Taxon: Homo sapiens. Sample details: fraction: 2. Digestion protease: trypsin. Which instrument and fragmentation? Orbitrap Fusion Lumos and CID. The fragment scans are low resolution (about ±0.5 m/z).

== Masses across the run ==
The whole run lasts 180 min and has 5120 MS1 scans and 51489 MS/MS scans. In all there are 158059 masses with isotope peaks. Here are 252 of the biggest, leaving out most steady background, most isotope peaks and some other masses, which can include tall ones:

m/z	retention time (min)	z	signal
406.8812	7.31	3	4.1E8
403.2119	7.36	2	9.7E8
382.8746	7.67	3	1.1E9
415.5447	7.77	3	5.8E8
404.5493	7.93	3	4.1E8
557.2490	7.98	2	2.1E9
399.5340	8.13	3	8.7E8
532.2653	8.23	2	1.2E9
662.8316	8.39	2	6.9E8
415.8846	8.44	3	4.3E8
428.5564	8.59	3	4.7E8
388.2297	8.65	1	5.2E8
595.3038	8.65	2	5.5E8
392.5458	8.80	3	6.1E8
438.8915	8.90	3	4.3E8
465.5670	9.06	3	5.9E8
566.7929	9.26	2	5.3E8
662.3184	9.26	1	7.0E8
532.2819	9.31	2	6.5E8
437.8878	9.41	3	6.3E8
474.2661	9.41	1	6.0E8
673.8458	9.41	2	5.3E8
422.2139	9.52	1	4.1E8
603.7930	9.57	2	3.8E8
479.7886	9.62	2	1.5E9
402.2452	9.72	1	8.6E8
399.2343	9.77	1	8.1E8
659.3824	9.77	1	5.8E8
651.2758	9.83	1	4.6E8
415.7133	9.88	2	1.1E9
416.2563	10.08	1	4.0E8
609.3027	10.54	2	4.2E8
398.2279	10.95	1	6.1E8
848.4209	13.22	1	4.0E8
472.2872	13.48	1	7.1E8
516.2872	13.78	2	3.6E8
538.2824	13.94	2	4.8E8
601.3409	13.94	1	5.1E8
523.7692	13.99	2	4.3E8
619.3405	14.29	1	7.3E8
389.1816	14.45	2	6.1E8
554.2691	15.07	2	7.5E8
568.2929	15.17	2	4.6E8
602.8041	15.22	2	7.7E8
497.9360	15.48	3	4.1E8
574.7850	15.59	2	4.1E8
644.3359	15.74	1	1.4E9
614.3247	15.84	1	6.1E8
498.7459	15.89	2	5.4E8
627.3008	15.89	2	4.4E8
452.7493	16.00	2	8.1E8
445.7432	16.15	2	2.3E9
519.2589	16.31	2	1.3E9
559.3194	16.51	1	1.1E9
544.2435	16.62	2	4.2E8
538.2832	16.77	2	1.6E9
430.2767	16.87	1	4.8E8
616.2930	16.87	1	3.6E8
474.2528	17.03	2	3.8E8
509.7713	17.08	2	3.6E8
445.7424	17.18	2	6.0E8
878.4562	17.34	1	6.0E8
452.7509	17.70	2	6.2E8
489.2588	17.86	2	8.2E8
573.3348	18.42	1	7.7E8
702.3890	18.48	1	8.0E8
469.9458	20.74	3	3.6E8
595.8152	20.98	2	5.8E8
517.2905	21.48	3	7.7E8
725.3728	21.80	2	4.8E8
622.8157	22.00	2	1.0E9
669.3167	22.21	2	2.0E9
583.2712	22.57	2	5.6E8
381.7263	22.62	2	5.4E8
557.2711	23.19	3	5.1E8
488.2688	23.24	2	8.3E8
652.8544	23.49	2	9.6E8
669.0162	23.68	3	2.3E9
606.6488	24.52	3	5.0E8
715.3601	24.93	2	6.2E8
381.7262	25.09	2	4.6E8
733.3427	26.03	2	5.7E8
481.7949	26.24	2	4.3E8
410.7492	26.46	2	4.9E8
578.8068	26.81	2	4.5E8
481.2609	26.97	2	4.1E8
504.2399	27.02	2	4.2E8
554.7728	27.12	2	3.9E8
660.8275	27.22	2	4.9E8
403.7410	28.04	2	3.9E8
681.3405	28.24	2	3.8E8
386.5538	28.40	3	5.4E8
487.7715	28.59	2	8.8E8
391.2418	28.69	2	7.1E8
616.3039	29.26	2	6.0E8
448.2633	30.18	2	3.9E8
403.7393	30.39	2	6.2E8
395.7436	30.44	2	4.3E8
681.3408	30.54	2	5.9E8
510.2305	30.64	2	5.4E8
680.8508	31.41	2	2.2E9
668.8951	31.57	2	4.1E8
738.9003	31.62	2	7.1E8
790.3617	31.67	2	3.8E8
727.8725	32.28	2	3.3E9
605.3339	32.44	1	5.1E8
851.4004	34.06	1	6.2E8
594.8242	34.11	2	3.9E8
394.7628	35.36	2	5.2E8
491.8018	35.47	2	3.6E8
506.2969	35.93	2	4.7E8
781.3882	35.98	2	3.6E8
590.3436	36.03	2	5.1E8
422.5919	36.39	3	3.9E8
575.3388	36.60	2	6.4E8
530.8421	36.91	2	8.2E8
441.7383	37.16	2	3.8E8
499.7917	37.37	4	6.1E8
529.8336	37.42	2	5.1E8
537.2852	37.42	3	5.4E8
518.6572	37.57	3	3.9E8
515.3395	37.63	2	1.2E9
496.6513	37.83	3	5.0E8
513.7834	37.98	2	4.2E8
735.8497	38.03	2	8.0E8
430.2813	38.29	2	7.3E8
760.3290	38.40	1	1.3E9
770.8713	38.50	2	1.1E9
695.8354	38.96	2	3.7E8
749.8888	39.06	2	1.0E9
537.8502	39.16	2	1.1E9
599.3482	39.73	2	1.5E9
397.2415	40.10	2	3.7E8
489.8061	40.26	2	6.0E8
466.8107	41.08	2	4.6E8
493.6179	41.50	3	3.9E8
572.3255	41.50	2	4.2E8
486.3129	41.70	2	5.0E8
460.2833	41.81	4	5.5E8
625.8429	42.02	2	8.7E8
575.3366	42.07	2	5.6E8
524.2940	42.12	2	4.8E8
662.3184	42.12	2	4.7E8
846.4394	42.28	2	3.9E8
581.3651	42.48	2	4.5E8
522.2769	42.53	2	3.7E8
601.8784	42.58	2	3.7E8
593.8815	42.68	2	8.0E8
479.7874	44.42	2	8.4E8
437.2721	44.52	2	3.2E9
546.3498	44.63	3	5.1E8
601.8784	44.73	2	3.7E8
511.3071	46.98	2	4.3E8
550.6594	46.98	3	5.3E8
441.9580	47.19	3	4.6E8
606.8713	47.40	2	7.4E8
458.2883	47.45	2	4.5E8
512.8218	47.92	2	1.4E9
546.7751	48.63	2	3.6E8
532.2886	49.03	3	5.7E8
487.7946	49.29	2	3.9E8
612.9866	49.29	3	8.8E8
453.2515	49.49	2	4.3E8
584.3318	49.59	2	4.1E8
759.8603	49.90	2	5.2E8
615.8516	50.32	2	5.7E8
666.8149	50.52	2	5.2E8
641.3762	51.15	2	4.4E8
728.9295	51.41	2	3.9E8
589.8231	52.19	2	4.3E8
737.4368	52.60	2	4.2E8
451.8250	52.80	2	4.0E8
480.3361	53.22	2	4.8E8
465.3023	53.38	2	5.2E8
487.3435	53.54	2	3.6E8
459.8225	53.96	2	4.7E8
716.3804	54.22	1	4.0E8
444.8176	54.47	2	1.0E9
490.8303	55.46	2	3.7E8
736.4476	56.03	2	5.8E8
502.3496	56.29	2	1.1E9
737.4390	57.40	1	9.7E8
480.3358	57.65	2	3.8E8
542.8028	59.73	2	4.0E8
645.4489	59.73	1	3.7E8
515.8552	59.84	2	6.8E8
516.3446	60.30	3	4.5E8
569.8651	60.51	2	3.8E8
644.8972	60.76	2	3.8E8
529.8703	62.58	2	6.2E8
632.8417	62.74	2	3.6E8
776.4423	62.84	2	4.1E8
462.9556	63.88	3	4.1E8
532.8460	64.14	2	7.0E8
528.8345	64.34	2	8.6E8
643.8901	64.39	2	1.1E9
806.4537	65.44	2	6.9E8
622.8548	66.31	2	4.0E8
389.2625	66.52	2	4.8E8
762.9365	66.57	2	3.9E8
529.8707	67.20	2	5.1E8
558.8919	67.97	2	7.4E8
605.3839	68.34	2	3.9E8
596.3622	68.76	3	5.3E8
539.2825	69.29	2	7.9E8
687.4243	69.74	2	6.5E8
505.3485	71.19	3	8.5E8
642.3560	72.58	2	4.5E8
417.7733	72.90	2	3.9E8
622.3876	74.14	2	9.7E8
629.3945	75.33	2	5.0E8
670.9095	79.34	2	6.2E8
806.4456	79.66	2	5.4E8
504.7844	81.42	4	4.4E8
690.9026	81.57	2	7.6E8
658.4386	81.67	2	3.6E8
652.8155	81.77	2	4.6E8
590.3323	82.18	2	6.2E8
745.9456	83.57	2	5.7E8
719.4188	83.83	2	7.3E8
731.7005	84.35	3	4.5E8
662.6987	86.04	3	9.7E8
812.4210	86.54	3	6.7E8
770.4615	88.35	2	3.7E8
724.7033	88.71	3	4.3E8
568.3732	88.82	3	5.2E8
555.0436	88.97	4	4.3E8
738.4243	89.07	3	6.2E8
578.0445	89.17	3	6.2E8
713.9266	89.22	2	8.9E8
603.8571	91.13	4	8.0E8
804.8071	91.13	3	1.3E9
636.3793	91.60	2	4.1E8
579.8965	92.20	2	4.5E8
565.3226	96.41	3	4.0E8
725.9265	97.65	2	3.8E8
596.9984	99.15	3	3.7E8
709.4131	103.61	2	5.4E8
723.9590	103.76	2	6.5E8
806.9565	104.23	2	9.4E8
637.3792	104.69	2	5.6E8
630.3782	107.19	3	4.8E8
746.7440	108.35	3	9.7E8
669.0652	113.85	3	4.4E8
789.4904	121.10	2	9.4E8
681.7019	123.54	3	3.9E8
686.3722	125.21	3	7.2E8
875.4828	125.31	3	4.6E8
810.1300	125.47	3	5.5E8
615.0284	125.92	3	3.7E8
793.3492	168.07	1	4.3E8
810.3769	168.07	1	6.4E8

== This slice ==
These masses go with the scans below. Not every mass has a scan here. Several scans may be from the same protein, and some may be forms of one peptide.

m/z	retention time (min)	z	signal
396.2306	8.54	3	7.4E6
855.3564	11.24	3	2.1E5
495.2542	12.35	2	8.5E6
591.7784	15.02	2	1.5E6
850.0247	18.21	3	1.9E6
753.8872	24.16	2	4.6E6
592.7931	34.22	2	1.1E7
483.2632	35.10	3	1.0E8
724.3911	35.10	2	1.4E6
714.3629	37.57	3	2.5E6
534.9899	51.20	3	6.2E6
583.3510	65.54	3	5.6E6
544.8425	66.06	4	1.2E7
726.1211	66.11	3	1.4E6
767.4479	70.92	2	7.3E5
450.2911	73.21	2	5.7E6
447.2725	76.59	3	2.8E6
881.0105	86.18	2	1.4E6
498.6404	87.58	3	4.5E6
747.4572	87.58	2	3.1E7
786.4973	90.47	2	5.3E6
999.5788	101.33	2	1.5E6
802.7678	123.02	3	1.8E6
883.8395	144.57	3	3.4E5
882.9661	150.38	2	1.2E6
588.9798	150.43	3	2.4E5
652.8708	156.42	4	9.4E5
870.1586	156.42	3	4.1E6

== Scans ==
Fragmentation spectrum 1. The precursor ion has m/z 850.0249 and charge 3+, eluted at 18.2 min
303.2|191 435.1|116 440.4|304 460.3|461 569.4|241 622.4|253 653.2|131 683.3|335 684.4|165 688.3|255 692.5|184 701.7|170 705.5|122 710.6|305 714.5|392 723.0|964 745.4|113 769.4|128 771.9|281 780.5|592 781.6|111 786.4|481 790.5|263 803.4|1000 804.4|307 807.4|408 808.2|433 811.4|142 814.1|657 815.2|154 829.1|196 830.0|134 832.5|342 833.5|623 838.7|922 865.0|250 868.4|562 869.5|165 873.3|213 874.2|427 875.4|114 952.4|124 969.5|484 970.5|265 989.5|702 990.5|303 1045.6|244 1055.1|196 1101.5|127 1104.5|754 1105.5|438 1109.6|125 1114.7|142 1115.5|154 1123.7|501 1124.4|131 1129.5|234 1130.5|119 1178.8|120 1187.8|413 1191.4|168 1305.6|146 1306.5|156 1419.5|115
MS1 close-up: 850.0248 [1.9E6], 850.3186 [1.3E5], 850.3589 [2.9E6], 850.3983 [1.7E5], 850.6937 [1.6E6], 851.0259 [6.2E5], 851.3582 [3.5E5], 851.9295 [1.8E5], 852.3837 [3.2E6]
Peaks accounted for: {"303.2": "y2 +QR", "440.4": "y3 +H", "569.4": "y4 +E", "683.3": "y5 +N", "811.4": "y6 +Q", "868.4": "y7 +G", "969.5": "y8 +T", "1129.5": "y9 +C[Carbamidomethyl]", "622.4": "y10^2+ +N", "723.0": "y12^2+ +SN", "780.5": "y13^2+ +D", "873.3": "y15^2+ +AD", "1109.6": "y19^2+", "460.3": "b2 +[TMT6plex]-TE", "688.3": "b4 +PM", "803.4": "b5 +D", "989.5": "b7 +AD", "1104.5": "b8 +D", "1191.4": "b9 +S", "1305.6": "b10 +N", "653.2": "b10^2+", "1419.5": "b11 +N", "710.6": "b11^2+", "790.5": "b12^2+ +C[Carbamidomethyl]", "1055.1": "b17^2+", "1123.7": "b18^2+ +H", "1187.8": "b19^2+ +Q", "952.4": "y8-NH3", "684.4": "y5 13C", "804.4": "b5 13C", "970.5": "y8 13C", "1105.5": "b8 13C", "1130.5": "y9 13C"}
Likeliest peptide: [TMT6plex]-TEPMDADDSNNC[Carbamidomethyl]TGQNEHQR 99%
Source protein: Mediator of RNA polymerase II transcription subunit 7 (MED7, O43513)

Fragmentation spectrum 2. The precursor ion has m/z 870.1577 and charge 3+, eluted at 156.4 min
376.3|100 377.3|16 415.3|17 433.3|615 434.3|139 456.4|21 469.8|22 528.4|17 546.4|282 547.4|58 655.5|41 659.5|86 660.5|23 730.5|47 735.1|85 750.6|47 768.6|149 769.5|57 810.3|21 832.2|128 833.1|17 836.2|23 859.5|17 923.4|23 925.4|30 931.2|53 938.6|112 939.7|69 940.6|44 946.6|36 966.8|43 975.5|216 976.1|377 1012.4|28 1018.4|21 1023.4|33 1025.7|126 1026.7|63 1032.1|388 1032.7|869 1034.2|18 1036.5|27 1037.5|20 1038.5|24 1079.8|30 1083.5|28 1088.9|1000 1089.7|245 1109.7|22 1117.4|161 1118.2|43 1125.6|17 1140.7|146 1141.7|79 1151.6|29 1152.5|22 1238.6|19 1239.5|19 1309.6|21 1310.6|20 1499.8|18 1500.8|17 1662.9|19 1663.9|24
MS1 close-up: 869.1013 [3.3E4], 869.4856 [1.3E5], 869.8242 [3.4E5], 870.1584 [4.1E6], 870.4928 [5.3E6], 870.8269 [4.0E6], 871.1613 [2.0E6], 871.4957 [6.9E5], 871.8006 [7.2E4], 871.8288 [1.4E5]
Peaks accounted for: {"376.3": "y1 +K[TMT6plex]", "433.3": "y2 +G", "546.4": "y3 +L", "659.5": "y4 +I", "730.5": "y5 +A", "946.6": "y7 +SE", "1109.7": "y8 +Y", "735.1": "y11^2+ +PDF", "836.2": "y13^2+ +SD", "456.4": "b2 +[TMT6plex]-LI", "655.5": "b4 +AQ", "768.6": "b5 +I", "938.6": "b7 +VA", "469.8": "b7^2+", "1025.7": "b8 +S", "1140.7": "b9 +D", "1499.8": "b12 +PDF", "1662.9": "b13 +Y", "832.2": "b13^2+", "975.5": "b16^2+ +SEA", "1032.1": "b17^2+ +I", "1088.9": "b18^2+ +L", "1117.4": "b19^2+ +G", "415.3": "y2-H2O", "528.4": "y3-H2O", "931.2": "b15-H2O^2+", "1079.8": "b18-H2O^2+", "377.3": "y1 13C", "434.3": "y2 13C", "547.4": "y3 13C", "660.5": "y4 13C", "769.5": "b5 13C", "939.7": "b7 13C", "1026.7": "b8 13C", "1141.7": "b9 13C", "1500.8": "b12 13C", "1663.9": "b13 13C"}
Likeliest peptide: [TMT6plex]-LIAQIVASDPDFYSEAILGK[TMT6plex] 99%
Source protein: Ubiquitin thioesterase OTU1 (YOD1, Q5VVQ6)

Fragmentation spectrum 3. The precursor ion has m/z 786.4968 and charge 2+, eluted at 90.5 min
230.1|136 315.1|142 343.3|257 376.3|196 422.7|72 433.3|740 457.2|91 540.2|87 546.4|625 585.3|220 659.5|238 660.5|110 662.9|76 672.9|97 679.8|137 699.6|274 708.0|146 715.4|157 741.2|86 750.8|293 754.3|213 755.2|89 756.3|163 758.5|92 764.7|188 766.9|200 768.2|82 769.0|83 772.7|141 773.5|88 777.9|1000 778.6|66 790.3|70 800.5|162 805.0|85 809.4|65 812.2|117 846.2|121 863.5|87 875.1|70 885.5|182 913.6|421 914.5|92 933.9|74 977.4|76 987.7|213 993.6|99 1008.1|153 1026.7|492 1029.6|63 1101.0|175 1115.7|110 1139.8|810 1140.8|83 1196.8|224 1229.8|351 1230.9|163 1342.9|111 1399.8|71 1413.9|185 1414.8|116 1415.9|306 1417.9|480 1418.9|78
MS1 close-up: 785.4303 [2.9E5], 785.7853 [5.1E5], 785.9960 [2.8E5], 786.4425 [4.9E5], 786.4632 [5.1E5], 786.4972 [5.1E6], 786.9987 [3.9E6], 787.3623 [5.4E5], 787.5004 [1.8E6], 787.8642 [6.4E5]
Peaks accounted for: {"376.3": "y1 +K[TMT6plex]", "433.3": "y2 +G", "546.4": "y3 +L", "659.5": "y4 +L", "772.7": "y5 +L", "987.7": "y7 +NT", "1115.7": "y8 +Q", "1229.8": "y9 +N", "343.3": "b1 +[TMT6plex]-L", "457.2": "b2 +N", "585.3": "b3 +Q", "699.6": "b4 +N", "800.5": "b5 +T", "913.6": "b6 +L", "1026.7": "b7 +L", "1139.8": "b8 +L", "1196.8": "b9 +G", "777.9": "parent-H2O^2+", "660.5": "y4 13C", "773.5": "y5 13C", "914.5": "b6 13C", "1140.8": "b8 13C", "1230.9": "y9 13C"}
Likeliest peptide: [TMT6plex]-LNQNTLLLGK[TMT6plex] 99%
Source protein: Alpha/beta-tubulin-N-acetyltransferase 9 (NAT9, Q9BTE0)

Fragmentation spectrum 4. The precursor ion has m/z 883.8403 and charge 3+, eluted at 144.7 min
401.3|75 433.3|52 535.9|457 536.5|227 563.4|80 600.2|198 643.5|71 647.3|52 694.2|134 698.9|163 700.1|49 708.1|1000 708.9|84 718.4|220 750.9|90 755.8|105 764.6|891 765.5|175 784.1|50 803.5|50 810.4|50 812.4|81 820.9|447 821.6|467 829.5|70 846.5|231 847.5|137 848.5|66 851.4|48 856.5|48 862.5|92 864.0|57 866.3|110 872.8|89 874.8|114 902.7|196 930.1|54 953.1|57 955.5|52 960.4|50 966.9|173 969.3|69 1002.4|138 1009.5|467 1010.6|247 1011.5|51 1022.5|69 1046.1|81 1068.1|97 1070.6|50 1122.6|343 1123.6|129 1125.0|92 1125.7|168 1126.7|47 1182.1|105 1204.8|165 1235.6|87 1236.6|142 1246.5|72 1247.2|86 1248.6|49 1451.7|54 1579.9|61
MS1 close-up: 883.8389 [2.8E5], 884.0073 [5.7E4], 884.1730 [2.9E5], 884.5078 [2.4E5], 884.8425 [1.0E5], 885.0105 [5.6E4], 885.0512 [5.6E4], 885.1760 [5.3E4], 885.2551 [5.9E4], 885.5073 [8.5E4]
Peaks accounted for: {"401.3": "y3 +IIR", "647.3": "y5 +MD", "718.4": "y6 +A", "846.5": "y7 +Q", "1009.5": "y8 +Y", "1122.6": "y9 +L", "1235.6": "y10 +I", "1451.7": "y12 +SE", "1579.9": "y13 +Q", "856.5": "b4", "1070.6": "b6 +VD", "535.9": "b6^2+", "600.2": "b7^2+ +Q", "643.5": "b8^2+ +S", "708.1": "b9^2+ +E", "764.6": "b10^2+ +I", "820.9": "b11^2+ +L", "902.7": "b12^2+ +Y", "966.9": "b13^2+ +Q", "1002.4": "b14^2+ +A", "1125.0": "b16^2+ +MD", "1182.1": "b17^2+ +I", "829.5": "y7-NH3", "698.9": "b9-H2O^2+", "812.4": "b11-H2O^2+ or b11-NH3^2+", "847.5": "y7 13C", "1010.6": "y8 13C", "1123.6": "y9 13C"}
Likeliest peptide: [TMT6plex]-K[TMT6plex]VLGVDQSEILYQAMDIIR 99%
Source protein: Protein arginine N-methyltransferase 3 (PRMT3, O60678)

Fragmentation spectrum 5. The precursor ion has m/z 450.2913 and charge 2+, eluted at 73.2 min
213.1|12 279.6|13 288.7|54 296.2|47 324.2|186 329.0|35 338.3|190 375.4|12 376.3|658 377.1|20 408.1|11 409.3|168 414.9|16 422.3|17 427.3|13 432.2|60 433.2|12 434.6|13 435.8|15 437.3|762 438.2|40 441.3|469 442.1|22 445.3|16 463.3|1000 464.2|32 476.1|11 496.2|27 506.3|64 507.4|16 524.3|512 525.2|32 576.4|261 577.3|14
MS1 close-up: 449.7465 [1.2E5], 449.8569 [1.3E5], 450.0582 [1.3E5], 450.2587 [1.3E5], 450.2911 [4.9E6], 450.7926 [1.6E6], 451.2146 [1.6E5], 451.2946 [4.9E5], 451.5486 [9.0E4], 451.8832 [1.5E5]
Peaks accounted for: -
Likeliest peptide: no confident match

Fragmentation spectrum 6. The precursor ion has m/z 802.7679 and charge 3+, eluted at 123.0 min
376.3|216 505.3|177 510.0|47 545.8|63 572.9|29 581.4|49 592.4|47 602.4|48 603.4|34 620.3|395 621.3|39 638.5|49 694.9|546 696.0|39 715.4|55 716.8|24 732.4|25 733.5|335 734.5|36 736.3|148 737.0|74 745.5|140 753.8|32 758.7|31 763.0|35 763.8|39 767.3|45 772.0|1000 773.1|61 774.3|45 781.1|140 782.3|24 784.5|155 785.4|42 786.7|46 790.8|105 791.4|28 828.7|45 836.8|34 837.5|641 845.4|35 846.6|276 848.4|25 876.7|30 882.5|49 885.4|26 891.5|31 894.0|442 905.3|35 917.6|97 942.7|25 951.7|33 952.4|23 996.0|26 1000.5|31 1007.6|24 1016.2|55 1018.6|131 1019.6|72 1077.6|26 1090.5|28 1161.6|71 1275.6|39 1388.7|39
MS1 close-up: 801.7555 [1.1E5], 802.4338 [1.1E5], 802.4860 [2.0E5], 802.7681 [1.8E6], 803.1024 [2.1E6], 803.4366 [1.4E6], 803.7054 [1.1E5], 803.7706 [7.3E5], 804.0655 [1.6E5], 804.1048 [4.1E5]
Peaks accounted for: {"376.3": "y1 +K[TMT6plex]", "505.3": "y2 +E", "620.3": "y3 +D", "733.5": "y4 +I", "846.6": "y5 +I", "917.6": "y6 +A", "1018.6": "y7 +T", "758.7": "y12^2+", "891.5": "b5", "1090.5": "b7 +QA", "1161.6": "b8 +A", "581.4": "b8^2+", "1275.6": "b9 +N", "638.5": "b9^2+", "1388.7": "b10 +L", "781.1": "b12^2+ +TA", "837.5": "b13^2+ +I", "894.0": "b14^2+ +I", "602.4": "y3-H2O", "736.3": "b11-H2O^2+", "772.0": "b12-H2O^2+", "745.5": "b11^2+ or b4-H2O", "621.3": "y3 13C", "734.5": "y4 13C"}
Likeliest peptide: [TMT6plex]-EEFQQQAANLTAIIDEK[TMT6plex] 99%
Source protein: Golgin subfamily A member 1 (GOLGA1, Q92805)

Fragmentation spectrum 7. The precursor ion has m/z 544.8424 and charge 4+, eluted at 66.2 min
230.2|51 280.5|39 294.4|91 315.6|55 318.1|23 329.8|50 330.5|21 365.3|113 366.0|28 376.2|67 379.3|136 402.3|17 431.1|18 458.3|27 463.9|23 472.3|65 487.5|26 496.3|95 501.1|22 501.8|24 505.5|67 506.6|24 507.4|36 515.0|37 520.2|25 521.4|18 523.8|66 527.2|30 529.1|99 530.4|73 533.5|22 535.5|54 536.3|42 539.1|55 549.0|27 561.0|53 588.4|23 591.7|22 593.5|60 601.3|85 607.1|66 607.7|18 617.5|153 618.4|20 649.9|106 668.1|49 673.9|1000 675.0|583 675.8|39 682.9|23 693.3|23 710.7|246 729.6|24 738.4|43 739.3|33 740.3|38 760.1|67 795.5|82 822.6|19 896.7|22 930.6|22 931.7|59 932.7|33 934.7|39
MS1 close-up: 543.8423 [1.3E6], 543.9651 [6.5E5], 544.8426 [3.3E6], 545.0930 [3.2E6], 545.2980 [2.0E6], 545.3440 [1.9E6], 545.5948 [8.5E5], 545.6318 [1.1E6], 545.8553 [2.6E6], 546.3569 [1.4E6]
Peaks accounted for: {"376.2": "y1 +K[TMT6plex]", "505.5": "y2 +E", "496.3": "y4^2+ +K[TMT6plex]E", "561.0": "y5^2+ +E", "617.5": "y6^2+ +L", "710.7": "y7^2+ +W", "760.1": "y8^2+ +V", "795.5": "y9^2+ +A", "294.4": "b1^2+ +[TMT6plex]-K[TMT6plex]", "379.3": "b3^2+ +AV", "529.1": "b5^2+ +WL", "601.3": "b9^3+", "729.6": "a3", "506.6": "y2 13C"}
Likeliest peptide: [TMT6plex]-K[TMT6plex]AVWLEK[TMT6plex]EEK[TMT6plex] 99%
Source protein: MAP7 domain-containing protein 1 (MAP7D1, Q3KQU3)

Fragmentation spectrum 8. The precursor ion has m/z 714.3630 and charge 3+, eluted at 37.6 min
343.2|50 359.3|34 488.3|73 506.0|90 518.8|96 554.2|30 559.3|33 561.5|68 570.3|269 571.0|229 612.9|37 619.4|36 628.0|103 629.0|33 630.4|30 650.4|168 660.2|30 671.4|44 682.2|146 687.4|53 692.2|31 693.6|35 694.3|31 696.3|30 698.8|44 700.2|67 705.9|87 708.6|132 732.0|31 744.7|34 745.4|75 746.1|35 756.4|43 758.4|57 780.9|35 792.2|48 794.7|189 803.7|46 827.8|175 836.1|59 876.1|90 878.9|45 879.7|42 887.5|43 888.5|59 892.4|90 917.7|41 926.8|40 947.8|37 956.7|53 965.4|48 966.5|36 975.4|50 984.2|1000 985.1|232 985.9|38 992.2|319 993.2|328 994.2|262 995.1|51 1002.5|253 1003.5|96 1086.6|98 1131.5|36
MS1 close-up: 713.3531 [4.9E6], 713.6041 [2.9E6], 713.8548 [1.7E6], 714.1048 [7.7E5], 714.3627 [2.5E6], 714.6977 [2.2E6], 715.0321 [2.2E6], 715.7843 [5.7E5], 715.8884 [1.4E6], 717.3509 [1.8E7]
Peaks accounted for: {"554.2": "y4", "506.0": "y6^2+ +K[TMT6plex]V", "570.3": "y7^2+ +E", "628.0": "y8^2+ +D", "756.4": "y11^2+ +GAE", "827.8": "y13^2+ +AA", "892.4": "y14^2+ +E", "359.3": "b1 +[TMT6plex]-E", "488.3": "b2 +E", "559.3": "b3 +A", "630.4": "b4 +A", "687.4": "b5 +G", "758.4": "b6 +A", "887.5": "b7 +E", "1002.5": "b8 +D", "1131.5": "b9 +E", "794.7": "b11^2+ +K[TMT6plex]V", "876.1": "b12^2+ +Y", "984.2": "b14^2+ +TD", "708.6": "parent-H2O^3+", "1003.5": "b8 13C"}
Likeliest peptide: [TMT6plex]-EEAAGAEDEK[TMT6plex]VYTDR 99%
Source protein: Calmodulin-regulated spectrin-associated protein 2 (CAMSAP2, Q08AD1)

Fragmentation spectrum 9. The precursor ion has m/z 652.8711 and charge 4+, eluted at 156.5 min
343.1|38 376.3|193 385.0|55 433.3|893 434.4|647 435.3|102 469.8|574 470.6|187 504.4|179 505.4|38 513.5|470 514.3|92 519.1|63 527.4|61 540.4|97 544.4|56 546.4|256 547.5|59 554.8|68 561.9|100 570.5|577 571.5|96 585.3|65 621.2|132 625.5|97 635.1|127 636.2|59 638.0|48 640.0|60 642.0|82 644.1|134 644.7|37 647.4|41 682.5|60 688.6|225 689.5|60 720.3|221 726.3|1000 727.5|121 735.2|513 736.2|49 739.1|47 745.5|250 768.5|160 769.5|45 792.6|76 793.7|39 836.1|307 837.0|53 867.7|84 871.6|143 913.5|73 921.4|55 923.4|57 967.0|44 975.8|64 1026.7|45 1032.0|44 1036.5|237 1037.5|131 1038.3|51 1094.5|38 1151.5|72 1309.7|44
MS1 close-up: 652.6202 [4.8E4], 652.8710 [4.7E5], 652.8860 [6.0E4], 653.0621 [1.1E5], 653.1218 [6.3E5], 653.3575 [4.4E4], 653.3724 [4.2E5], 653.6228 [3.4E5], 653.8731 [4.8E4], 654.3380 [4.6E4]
The same neutral mass as scan 2, in a different charge state and at about the same time. Recurring here: that scan's b7^2+, b16^2+, b17^2+, y1, y2, y3, y11^2+ and y13^2+.
Peaks accounted for: {"376.3": "y1 +K[TMT6plex]", "433.3": "y2 +G", "546.4": "y3 +L", "735.2": "y11^2+", "792.6": "y12^2+ +D", "836.1": "y13^2+ +S", "871.6": "y14^2+ +A", "343.1": "b1 +[TMT6plex]-L", "527.4": "b3 +IA", "768.5": "b5 +QI", "867.7": "b6 +V", "469.8": "b7^2+ +A", "513.5": "b8^2+ +S", "975.8": "b16^2+", "1032.0": "b17^2+ +I", "547.5": "y3 13C", "769.5": "b5 13C"}
Likeliest peptide: [TMT6plex]-LIAQIVASDPDFYSEAILGK[TMT6plex] 99%
Source protein: Ubiquitin thioesterase OTU1 (YOD1, Q5VVQ6)

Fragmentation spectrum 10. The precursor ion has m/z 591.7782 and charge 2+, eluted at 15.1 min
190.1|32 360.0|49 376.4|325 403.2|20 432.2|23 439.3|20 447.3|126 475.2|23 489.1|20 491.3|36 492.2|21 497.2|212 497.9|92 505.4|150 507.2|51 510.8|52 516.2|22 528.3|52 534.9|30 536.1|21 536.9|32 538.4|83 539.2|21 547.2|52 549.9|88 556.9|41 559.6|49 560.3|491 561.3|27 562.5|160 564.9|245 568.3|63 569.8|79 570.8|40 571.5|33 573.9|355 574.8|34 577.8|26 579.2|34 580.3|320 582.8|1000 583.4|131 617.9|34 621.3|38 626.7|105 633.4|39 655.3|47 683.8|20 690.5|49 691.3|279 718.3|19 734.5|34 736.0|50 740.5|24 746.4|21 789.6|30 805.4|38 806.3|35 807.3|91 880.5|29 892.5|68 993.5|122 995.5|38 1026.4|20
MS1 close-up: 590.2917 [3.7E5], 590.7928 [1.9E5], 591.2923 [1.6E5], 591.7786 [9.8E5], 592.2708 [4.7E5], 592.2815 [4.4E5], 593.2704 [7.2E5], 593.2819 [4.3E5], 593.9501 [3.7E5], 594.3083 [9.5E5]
Peaks accounted for: {"376.4": "y1 +K[TMT6plex]", "447.3": "y2 +A", "562.5": "y3 +D", "690.5": "y4 +Q", "805.4": "y5 +D", "892.5": "y6 +S", "993.5": "y7 +T", "497.2": "y7^2+", "190.1": "b1 +[Acetyl]-M[Oxidation]", "621.3": "b5", "807.3": "b7 +DA", "475.2": "b4-H2O", "718.3": "b6-H2O", "582.8": "parent-H2O^2+"}
Likeliest peptide: [Acetyl]-M[Oxidation]TSDQDAK[TMT6plex] 99%
Source protein: La-related protein 4B (LARP4B, Q92615)

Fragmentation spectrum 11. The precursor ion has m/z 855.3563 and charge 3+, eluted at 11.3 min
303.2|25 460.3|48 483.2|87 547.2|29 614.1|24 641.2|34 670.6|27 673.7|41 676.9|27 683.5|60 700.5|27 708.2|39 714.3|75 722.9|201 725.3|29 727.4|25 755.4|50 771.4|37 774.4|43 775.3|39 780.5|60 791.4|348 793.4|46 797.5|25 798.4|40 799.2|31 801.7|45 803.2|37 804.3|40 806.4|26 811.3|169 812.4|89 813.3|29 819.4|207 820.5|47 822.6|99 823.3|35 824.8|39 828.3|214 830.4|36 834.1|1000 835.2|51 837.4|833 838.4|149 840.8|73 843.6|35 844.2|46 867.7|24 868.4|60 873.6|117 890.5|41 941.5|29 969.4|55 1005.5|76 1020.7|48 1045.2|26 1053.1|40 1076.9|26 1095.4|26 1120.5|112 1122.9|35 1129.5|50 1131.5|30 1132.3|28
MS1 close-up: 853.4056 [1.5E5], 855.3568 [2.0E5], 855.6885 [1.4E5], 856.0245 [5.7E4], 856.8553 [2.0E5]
Relative to scan 1, this peptide measures about 15.99 Da heavier. Shared peaks include that scan's y2, y5, y6, y7, y9, y12^2+, y13^2+ and y15^2+. Shifted by that mass, divided by the ion's charge: scan 1's b5 to 819.4, b7 to 1005.5, b8 to 1120.5, b12^2+ to 798.4, b18^2+ to 1131.5.
Peaks accounted for: {"303.2": "y2 +QR", "683.5": "y5 +NEH", "811.3": "y6 +Q", "868.4": "y7 +G", "1129.5": "y9 +C[Carbamidomethyl]T", "722.9": "y12^2+ +SNN", "780.5": "y13^2+ +D", "837.4": "y14^2+ +D", "873.6": "y15^2+ +A", "1053.1": "y18^2+ +PM[Oxidation]D", "460.3": "b2 +[TMT6plex]-TE", "819.4": "b5 +PM[Oxidation]D", "890.5": "b6 +A", "1005.5": "b7 +D", "1120.5": "b8 +D", "798.4": "b12^2+", "1131.5": "b18^2+", "793.4": "y6-H2O", "791.4": "a5", "812.4": "y6 13C", "820.5": "b5 13C"}
Likeliest peptide: [TMT6plex]-TEPM[Oxidation]DADDSNNC[Carbamidomethyl]TGQNEHQR 99%
Source protein: Mediator of RNA polymerase II transcription subunit 7 (MED7, O43513)

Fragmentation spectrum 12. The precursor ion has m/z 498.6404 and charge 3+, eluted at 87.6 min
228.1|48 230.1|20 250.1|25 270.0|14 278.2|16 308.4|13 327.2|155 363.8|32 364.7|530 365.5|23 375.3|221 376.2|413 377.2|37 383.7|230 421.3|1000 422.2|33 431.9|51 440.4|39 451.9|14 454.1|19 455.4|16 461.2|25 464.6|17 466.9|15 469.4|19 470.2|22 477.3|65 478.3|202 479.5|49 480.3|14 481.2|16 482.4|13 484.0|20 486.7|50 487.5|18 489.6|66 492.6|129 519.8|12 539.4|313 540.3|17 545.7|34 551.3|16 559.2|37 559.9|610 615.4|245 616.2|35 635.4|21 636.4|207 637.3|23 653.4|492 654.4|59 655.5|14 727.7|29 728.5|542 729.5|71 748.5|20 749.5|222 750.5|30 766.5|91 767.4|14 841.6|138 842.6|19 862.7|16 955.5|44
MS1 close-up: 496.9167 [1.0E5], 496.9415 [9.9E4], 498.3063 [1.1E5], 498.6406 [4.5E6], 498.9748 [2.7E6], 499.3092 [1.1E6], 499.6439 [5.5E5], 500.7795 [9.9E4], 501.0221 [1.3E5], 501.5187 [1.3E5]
Peaks accounted for: {"376.2": "y1 +K[TMT6plex]", "539.4": "y2 +Y", "653.4": "y3 +N", "327.2": "y3^2+", "766.5": "y4 +L", "383.7": "y4^2+", "440.4": "y5^2+ +L", "615.4": "b4", "728.5": "b5 +L", "364.7": "b5^2+", "841.6": "b6 +L", "421.3": "b6^2+", "955.5": "b7 +N", "478.3": "b7^2+", "559.9": "b8^2+ +Y", "635.4": "y3-H2O", "636.4": "y3-NH3", "749.5": "y4-NH3", "492.6": "parent-H2O^3+", "377.2": "y1 13C", "540.3": "y2 13C", "616.2": "b4 13C", "637.3": "y3-NH3 13C", "654.4": "y3 13C", "729.5": "b5 13C", "750.5": "y4-NH3 13C", "767.4": "y4 13C", "842.6": "b6 13C"}
Likeliest peptide: [TMT6plex]-ASNLLLNYK[TMT6plex] 99%
Source protein: Serine/threonine-protein kinase VRK1 (VRK1, Q99986)

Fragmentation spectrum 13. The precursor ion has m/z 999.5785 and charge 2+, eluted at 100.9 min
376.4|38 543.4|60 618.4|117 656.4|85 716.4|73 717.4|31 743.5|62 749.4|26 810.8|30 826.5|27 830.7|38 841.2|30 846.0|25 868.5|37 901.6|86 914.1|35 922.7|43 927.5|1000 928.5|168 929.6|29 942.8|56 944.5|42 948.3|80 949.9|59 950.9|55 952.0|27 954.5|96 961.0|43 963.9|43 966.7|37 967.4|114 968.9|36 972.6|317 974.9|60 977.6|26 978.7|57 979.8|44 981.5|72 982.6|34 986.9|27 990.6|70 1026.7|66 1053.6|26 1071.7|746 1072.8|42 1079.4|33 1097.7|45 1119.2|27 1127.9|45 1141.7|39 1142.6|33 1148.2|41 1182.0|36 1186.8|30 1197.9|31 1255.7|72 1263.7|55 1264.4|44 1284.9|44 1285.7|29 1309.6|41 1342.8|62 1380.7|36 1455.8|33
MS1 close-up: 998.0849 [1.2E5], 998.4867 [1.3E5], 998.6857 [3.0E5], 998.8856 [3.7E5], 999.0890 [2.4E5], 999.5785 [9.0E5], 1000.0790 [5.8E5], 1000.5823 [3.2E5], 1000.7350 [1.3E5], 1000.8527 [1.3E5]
Peaks accounted for: {"376.4": "y1 +K[TMT6plex]", "618.4": "y3 +LE", "830.7": "y5 +PD", "927.5": "y6 +P", "1026.7": "y7 +V", "1097.7": "y8 +A", "1255.7": "y10 +GT", "1342.8": "y11 +S", "1455.8": "y12 +L", "543.4": "b3 +[TMT6plex]-ALE", "656.4": "b4 +L", "743.5": "b5 +S", "901.6": "b7 +GT", "972.6": "b8 +A", "1071.7": "b9 +V", "1380.7": "b12 +PPD", "716.4": "y4-NH3", "954.5": "b8-H2O", "1053.6": "b9-H2O", "990.6": "parent-H2O^2+", "717.4": "y4-NH3 13C", "928.5": "y6 13C", "1072.8": "b9 13C"}
Likeliest peptide: [TMT6plex]-ALELSGTAVPPDLEK[TMT6plex] 99%
Source protein: Probable ATP-dependent RNA helicase DDX46 (DDX46, Q7L014)

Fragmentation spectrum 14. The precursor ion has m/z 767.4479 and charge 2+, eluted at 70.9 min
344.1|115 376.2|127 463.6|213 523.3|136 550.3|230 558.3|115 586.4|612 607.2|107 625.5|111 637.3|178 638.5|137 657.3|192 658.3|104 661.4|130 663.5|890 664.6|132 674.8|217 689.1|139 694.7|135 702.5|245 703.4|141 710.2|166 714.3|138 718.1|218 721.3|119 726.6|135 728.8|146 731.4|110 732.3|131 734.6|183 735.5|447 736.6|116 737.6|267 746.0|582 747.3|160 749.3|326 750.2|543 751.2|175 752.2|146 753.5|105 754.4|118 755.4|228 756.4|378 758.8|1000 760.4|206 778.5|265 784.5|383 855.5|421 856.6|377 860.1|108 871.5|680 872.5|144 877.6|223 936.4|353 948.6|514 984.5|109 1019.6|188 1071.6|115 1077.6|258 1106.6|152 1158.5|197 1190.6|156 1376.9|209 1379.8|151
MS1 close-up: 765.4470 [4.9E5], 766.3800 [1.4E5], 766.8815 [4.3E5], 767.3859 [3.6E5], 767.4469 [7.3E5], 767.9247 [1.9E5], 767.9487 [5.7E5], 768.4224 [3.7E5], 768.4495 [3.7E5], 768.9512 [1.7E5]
Peaks accounted for: {"376.2": "y1 +K[TMT6plex]", "550.3": "y3 +SS", "663.5": "y4 +I", "778.5": "y5 +D", "877.6": "y6 +V", "948.6": "y7 +A", "1077.6": "y8 +E", "1190.6": "y9 +L", "344.1": "b1 +[TMT6plex]-N", "586.4": "b3 +LE", "657.3": "b4 +A", "756.4": "b5 +V", "871.5": "b6 +D", "984.5": "b7 +I", "1071.6": "b8 +S", "1158.5": "b9 +S", "760.4": "y5-H2O", "558.3": "a3", "758.8": "parent-H2O^2+", "658.3": "b4 13C", "664.6": "y4 13C", "872.5": "b6 13C"}
Likeliest peptide: [TMT6plex]-NLEAVDISSK[TMT6plex] 99%
Source protein: Zinc finger protein 611 (ZNF611, Q8N823) (or a close relative)

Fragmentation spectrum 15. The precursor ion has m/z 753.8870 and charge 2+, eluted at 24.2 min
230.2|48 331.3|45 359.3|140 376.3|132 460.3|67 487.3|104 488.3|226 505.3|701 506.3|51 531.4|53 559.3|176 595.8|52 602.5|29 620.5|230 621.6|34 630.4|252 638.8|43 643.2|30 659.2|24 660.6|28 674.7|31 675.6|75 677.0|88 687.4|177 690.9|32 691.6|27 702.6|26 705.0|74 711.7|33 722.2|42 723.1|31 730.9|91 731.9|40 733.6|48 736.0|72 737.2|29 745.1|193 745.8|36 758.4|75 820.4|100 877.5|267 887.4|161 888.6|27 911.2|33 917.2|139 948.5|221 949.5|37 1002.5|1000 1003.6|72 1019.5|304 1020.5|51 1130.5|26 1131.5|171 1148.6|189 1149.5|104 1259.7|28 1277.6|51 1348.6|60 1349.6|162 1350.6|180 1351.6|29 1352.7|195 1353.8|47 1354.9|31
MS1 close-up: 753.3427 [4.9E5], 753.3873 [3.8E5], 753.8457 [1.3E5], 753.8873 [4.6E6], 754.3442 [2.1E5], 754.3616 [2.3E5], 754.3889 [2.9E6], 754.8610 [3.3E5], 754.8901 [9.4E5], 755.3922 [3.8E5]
Compared with scan 8, this peptide measures about 634.31 Da lighter. Shared peaks include that scan's b2, b3, b4, b5, b6, b7, b8 and b9.
Peaks accounted for: {"376.3": "y1 +K[TMT6plex]", "505.3": "y2 +E", "620.5": "y3 +D", "820.4": "y5 +AE", "877.5": "y6 +G", "948.5": "y7 +A", "1019.5": "y8 +A", "1148.6": "y9 +E", "359.3": "b1 +[TMT6plex]-E", "488.3": "b2 +E", "559.3": "b3 +A", "630.4": "b4 +A", "687.4": "b5 +G", "758.4": "b6 +A", "887.4": "b7 +E", "1002.5": "b8 +D", "1131.5": "b9 +E", "487.3": "y2-H2O", "1130.5": "y9-H2O", "331.3": "a1", "460.3": "a2", "531.4": "a3", "745.1": "parent-H2O^2+", "506.3": "y2 13C", "621.6": "y3 13C", "888.6": "b7 13C", "949.5": "y7 13C", "1003.6": "b8 13C", "1020.5": "y8 13C", "1149.5": "y9 13C"}
Likeliest peptide: [TMT6plex]-EEAAGAEDEK[TMT6plex] 99%
Source protein: Calmodulin-regulated spectrin-associated protein 2 (CAMSAP2, Q08AD1)

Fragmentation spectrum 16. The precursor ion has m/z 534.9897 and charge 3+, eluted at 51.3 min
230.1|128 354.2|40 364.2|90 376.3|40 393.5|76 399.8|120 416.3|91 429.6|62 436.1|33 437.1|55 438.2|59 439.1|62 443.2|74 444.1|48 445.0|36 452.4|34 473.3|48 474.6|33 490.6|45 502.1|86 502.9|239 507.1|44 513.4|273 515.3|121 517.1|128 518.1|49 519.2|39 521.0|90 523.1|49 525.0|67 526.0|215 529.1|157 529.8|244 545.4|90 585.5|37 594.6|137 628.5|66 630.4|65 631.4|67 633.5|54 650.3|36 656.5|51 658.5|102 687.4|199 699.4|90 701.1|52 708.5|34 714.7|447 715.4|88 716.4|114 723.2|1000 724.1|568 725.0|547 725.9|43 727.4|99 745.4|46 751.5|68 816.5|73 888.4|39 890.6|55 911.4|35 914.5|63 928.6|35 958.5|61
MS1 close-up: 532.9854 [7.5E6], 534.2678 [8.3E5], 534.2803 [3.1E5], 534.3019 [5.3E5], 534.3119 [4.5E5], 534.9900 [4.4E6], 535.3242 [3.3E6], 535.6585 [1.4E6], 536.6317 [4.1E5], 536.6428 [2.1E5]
Peaks accounted for: {"716.4": "y4", "529.8": "y8^2+", "594.6": "y9^2+ +E", "416.3": "b2 +[TMT6plex]-GE", "545.4": "b3 +E", "658.5": "b4 +L", "745.4": "b5 +S", "816.5": "b6 +A", "958.5": "b8 +AA", "714.7": "b10^2+ +IK[TMT6plex]", "521.0": "y8-H2O^2+", "727.4": "b5-H2O", "364.2": "b5-H2O^2+", "399.8": "b6-H2O^2+", "529.1": "parent-H2O^3+"}
Likeliest peptide: [TMT6plex]-GEELSAAAIK[TMT6plex]R 99%
Source protein: Low density lipoprotein receptor adapter protein 1 (LDLRAP1, Q5SW96)

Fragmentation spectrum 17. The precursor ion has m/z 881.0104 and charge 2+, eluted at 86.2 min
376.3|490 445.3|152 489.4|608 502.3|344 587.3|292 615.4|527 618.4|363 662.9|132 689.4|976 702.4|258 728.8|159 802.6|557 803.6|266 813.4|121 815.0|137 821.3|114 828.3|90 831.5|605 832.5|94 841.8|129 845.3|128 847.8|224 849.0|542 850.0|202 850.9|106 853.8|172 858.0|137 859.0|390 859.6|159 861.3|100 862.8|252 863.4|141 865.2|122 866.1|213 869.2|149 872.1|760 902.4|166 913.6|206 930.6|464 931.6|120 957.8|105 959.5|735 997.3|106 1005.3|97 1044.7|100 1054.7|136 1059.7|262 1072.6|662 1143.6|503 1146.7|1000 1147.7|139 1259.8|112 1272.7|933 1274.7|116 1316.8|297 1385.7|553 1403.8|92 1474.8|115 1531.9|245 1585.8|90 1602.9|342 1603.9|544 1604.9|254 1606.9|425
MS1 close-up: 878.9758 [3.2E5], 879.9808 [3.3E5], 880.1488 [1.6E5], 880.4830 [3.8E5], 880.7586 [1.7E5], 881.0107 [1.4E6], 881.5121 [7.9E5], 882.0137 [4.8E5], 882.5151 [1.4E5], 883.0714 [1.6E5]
Peaks accounted for: {"376.3": "y1 +K[TMT6plex]", "489.4": "y2 +L", "618.4": "y3 +E", "689.4": "y4 +A", "802.6": "y5 +I", "930.6": "y6 +Q", "1059.7": "y7 +E", "1146.7": "y8 +S", "1259.8": "y9 +I", "1316.8": "y10 +G", "1474.8": "y12 +GT", "445.3": "b3 +[TMT6plex]-GGT", "502.3": "b4 +G", "615.4": "b5 +I", "702.4": "b6 +S", "831.5": "b7 +E", "959.5": "b8 +Q", "1072.6": "b9 +I", "1143.6": "b10 +A", "1272.7": "b11 +E", "1385.7": "b12 +L", "913.6": "y6-NH3", "813.4": "b7-H2O", "1054.7": "b9-H2O", "587.3": "a5", "872.1": "parent-H2O^2+", "803.6": "y5 13C", "832.5": "b7 13C", "931.6": "y6 13C", "1147.7": "y8 13C"}
Likeliest peptide: [TMT6plex]-GGTGISEQIAELK[TMT6plex] 99%
Source protein: Probable ATP-dependent RNA helicase DDX46 (DDX46, Q7L014)

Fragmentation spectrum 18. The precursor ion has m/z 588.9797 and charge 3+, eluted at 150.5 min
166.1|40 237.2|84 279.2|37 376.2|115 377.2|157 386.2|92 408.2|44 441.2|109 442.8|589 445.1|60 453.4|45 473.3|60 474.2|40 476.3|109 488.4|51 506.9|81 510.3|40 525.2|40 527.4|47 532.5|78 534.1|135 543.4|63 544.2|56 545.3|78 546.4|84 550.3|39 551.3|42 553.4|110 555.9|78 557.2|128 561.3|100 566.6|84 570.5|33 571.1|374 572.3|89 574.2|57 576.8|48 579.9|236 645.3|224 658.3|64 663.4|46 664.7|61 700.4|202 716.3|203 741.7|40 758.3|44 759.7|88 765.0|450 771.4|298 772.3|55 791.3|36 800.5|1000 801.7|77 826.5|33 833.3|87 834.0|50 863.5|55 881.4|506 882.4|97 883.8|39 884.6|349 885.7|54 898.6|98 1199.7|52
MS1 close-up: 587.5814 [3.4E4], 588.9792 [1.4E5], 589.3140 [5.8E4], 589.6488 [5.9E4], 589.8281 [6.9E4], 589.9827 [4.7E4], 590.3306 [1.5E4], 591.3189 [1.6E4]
Peaks accounted for: {"166.1": "y1 +F", "237.2": "y2 +A", "881.4": "y8", "557.2": "b3 +[TMT6plex]-TPE", "658.3": "b4 +T", "771.4": "b5 +L", "386.2": "b5^2+", "884.6": "b6 +L", "442.8": "b6^2+", "1199.7": "b9 +PFA", "700.4": "b11^2+ +EA", "765.0": "b12^2+ +E", "800.5": "b13^2+ +A", "555.9": "b8-H2O^2+", "772.3": "b5 13C", "882.4": "y8 13C", "885.7": "b6 13C"}
Likeliest peptide: [TMT6plex]-TPETLLPFAEAEAF 99%
Source protein: MAP7 domain-containing protein 1 (MAP7D1, Q3KQU3)

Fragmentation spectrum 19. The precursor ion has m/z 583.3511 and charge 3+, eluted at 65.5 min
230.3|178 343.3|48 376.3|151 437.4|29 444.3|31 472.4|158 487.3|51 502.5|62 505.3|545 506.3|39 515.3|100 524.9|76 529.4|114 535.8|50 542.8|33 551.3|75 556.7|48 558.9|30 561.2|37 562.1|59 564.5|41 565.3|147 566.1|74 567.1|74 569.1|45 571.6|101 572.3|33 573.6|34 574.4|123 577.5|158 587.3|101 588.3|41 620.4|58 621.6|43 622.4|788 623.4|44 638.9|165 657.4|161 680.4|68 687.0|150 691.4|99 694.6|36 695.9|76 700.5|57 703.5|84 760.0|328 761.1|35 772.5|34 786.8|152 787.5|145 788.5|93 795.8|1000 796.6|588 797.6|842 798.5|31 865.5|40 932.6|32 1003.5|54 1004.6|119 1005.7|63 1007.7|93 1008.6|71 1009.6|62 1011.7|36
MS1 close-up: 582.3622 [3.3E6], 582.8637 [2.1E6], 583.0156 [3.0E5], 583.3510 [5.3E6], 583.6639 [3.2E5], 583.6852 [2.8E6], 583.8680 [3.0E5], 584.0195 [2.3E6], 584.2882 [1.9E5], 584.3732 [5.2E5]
Peaks accounted for: {"376.3": "y1 +K[TMT6plex]", "505.3": "y2 +E", "620.4": "y3 +D", "691.4": "y4 +A", "524.9": "y5^2+ +K[TMT6plex]", "638.9": "y7^2+ +DL", "703.5": "y8^2+ +E", "343.3": "b1 +[TMT6plex]-L", "472.4": "b2 +E", "587.3": "b3 +D", "700.5": "b4 +L", "529.4": "b5^2+ +K[TMT6plex]", "565.3": "b6^2+ +A", "622.4": "b7^2+ +D", "687.0": "b8^2+ +E", "487.3": "y2-H2O", "444.3": "a2", "577.5": "parent-H2O^3+", "506.3": "y2 13C", "588.3": "b3 13C"}
Likeliest peptide: [TMT6plex]-LEDLK[TMT6plex]ADEK[TMT6plex] 99%
Source protein: Transmembrane 9 superfamily member 4 (TM9SF4, Q92544)

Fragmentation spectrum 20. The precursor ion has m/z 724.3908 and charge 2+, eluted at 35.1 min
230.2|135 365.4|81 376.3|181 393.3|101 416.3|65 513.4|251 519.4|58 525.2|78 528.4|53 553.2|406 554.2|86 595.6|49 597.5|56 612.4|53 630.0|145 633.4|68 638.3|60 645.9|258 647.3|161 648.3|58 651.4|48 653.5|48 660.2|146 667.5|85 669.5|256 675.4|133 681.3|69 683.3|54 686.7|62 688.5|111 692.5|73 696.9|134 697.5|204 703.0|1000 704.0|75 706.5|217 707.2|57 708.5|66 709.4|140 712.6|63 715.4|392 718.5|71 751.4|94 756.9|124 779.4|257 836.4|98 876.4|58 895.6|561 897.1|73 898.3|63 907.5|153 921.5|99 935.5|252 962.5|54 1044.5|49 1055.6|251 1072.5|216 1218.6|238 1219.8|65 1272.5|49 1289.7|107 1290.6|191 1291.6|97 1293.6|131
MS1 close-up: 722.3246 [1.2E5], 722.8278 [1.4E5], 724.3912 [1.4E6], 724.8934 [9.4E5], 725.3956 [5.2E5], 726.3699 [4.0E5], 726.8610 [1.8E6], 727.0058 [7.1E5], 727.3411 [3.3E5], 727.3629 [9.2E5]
Peaks accounted for: {"376.3": "y1 +K[TMT6plex]", "513.4": "y2 +H", "612.4": "y3 +V", "669.5": "y4 +G", "895.6": "y6 +PE", "1055.6": "y7 +C[Carbamidomethyl]", "528.4": "y7^2+", "393.3": "b1 +[TMT6plex]-Y", "553.2": "b2 +C[Carbamidomethyl]", "779.4": "b4 +PE", "836.4": "b5 +G", "935.5": "b6 +V", "1072.5": "b7 +H", "651.4": "y4-H2O", "519.4": "y7-H2O^2+", "365.4": "a1", "525.2": "a2", "751.4": "a4", "907.5": "a6", "1044.5": "a7", "715.4": "parent-H2O^2+", "554.2": "b2 13C"}
Likeliest peptide: [TMT6plex]-YC[Carbamidomethyl]PEGVHK[TMT6plex] 99%
Source protein: Serine/threonine-protein kinase VRK1 (VRK1, Q99986)

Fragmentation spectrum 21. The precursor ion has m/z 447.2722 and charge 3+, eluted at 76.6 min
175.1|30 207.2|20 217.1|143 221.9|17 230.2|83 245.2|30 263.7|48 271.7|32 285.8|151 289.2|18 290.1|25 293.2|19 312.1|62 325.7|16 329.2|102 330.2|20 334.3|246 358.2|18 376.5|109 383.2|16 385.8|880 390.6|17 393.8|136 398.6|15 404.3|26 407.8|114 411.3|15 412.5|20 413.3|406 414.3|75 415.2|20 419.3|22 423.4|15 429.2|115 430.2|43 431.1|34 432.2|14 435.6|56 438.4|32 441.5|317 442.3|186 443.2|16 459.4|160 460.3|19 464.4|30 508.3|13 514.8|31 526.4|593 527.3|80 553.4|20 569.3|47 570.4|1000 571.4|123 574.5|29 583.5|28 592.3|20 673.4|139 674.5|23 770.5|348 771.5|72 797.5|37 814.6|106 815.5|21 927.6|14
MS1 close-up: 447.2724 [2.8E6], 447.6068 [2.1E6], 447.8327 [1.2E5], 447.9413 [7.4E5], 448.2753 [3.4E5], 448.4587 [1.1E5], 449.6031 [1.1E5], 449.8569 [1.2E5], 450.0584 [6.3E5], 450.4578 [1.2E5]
Peaks accounted for: {"175.1": "y1 +R", "312.1": "y2 +H", "413.3": "y3 +T", "526.4": "y4 +L", "263.7": "y4^2+", "673.4": "y5 +F", "770.5": "y6 +P", "385.8": "y6^2+", "329.2": "b1 +[TMT6plex]-V", "570.4": "b3 +LQ", "285.8": "b3^2+", "334.3": "b4^2+ +P", "814.6": "b5 +F", "407.8": "b5^2+", "927.6": "b6 +L", "464.4": "b6^2+", "514.8": "b7^2+ +T", "583.5": "b8^2+ +H", "553.4": "b3-NH3", "797.5": "b5-NH3", "574.5": "b8-H2O^2+", "441.5": "parent-H2O^3+", "527.3": "y4 13C", "571.4": "b3 13C", "674.5": "y5 13C", "771.5": "y6 13C", "815.5": "b5 13C"}
Likeliest peptide: [TMT6plex]-VLQPFLTHR 99%
Source protein: FHF complex subunit HOOK-interacting protein 1A (FHIP1A, Q05DH4)

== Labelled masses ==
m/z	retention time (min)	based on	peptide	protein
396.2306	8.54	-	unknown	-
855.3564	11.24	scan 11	[TMT6plex]-TEPM[Oxidation]DADDSNNC[Carbamidomethyl]TGQNEHQR	MED7
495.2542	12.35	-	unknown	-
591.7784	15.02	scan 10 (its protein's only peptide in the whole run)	[Acetyl]-M[Oxidation]TSDQDAK[TMT6plex]	LARP4B (rests on one peptide)
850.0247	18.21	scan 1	[TMT6plex]-TEPMDADDSNNC[Carbamidomethyl]TGQNEHQR	MED7
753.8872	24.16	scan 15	[TMT6plex]-EEAAGAEDEK[TMT6plex]	CAMSAP2
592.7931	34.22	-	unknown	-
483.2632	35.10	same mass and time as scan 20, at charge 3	[TMT6plex]-YC[Carbamidomethyl]PEGVHK[TMT6plex]	VRK1
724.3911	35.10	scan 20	[TMT6plex]-YC[Carbamidomethyl]PEGVHK[TMT6plex]	VRK1
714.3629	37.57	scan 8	[TMT6plex]-EEAAGAEDEK[TMT6plex]VYTDR	CAMSAP2
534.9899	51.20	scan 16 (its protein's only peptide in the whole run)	[TMT6plex]-GEELSAAAIK[TMT6plex]R	LDLRAP1 (rests on one peptide)
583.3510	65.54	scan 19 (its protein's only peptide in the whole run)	[TMT6plex]-LEDLK[TMT6plex]ADEK[TMT6plex]	TM9SF4 (rests on one peptide)
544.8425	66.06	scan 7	[TMT6plex]-K[TMT6plex]AVWLEK[TMT6plex]EEK[TMT6plex]	MAP7D1
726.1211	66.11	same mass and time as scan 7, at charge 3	[TMT6plex]-K[TMT6plex]AVWLEK[TMT6plex]EEK[TMT6plex]	MAP7D1
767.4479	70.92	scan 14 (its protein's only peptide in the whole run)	[TMT6plex]-NLEAVDISSK[TMT6plex]	ZNF611 (or a close relative) (rests on one peptide)
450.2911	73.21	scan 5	unknown	-
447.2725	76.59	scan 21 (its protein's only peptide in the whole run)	[TMT6plex]-VLQPFLTHR	FHIP1A (rests on one peptide)
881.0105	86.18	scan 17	[TMT6plex]-GGTGISEQIAELK[TMT6plex]	DDX46
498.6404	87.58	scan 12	[TMT6plex]-ASNLLLNYK[TMT6plex]	VRK1
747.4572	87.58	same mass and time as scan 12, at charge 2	[TMT6plex]-ASNLLLNYK[TMT6plex]	VRK1
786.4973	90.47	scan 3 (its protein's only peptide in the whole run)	[TMT6plex]-LNQNTLLLGK[TMT6plex]	NAT9 (rests on one peptide)
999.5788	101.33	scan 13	[TMT6plex]-ALELSGTAVPPDLEK[TMT6plex]	DDX46
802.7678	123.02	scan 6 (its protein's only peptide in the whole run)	[TMT6plex]-EEFQQQAANLTAIIDEK[TMT6plex]	GOLGA1 (rests on one peptide)
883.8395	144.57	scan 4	[TMT6plex]-K[TMT6plex]VLGVDQSEILYQAMDIIR	PRMT3
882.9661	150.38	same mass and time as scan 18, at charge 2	[TMT6plex]-TPETLLPFAEAEAF	MAP7D1
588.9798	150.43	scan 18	[TMT6plex]-TPETLLPFAEAEAF	MAP7D1
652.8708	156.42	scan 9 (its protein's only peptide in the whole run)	[TMT6plex]-LIAQIVASDPDFYSEAILGK[TMT6plex]	YOD1 (rests on one peptide)
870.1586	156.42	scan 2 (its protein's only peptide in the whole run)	[TMT6plex]-LIAQIVASDPDFYSEAILGK[TMT6plex]	YOD1 (rests on one peptide)

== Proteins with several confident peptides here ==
- Scans 7 and 18: 2 peptides of MAP7 domain-containing protein 1 (MAP7D1, Q3KQU3). These scans cover residues 157-166 and 813-826 of its 841 residues.
- Scans 8 and 15: 2 peptides of Calmodulin-regulated spectrin-associated protein 2 (CAMSAP2, Q08AD1). These scans cover residues 814-828 of its 1489 residues.
- Scans 12 and 20: 2 peptides of Serine/threonine-protein kinase VRK1 (VRK1, Q99986). These scans cover residues 180-188 and 204-211 of its 396 residues.
- Scans 13 and 17: 2 peptides of Probable ATP-dependent RNA helicase DDX46 (DDX46, Q7L014). These scans cover residues 481-493 and 737-751 of its 1031 residues.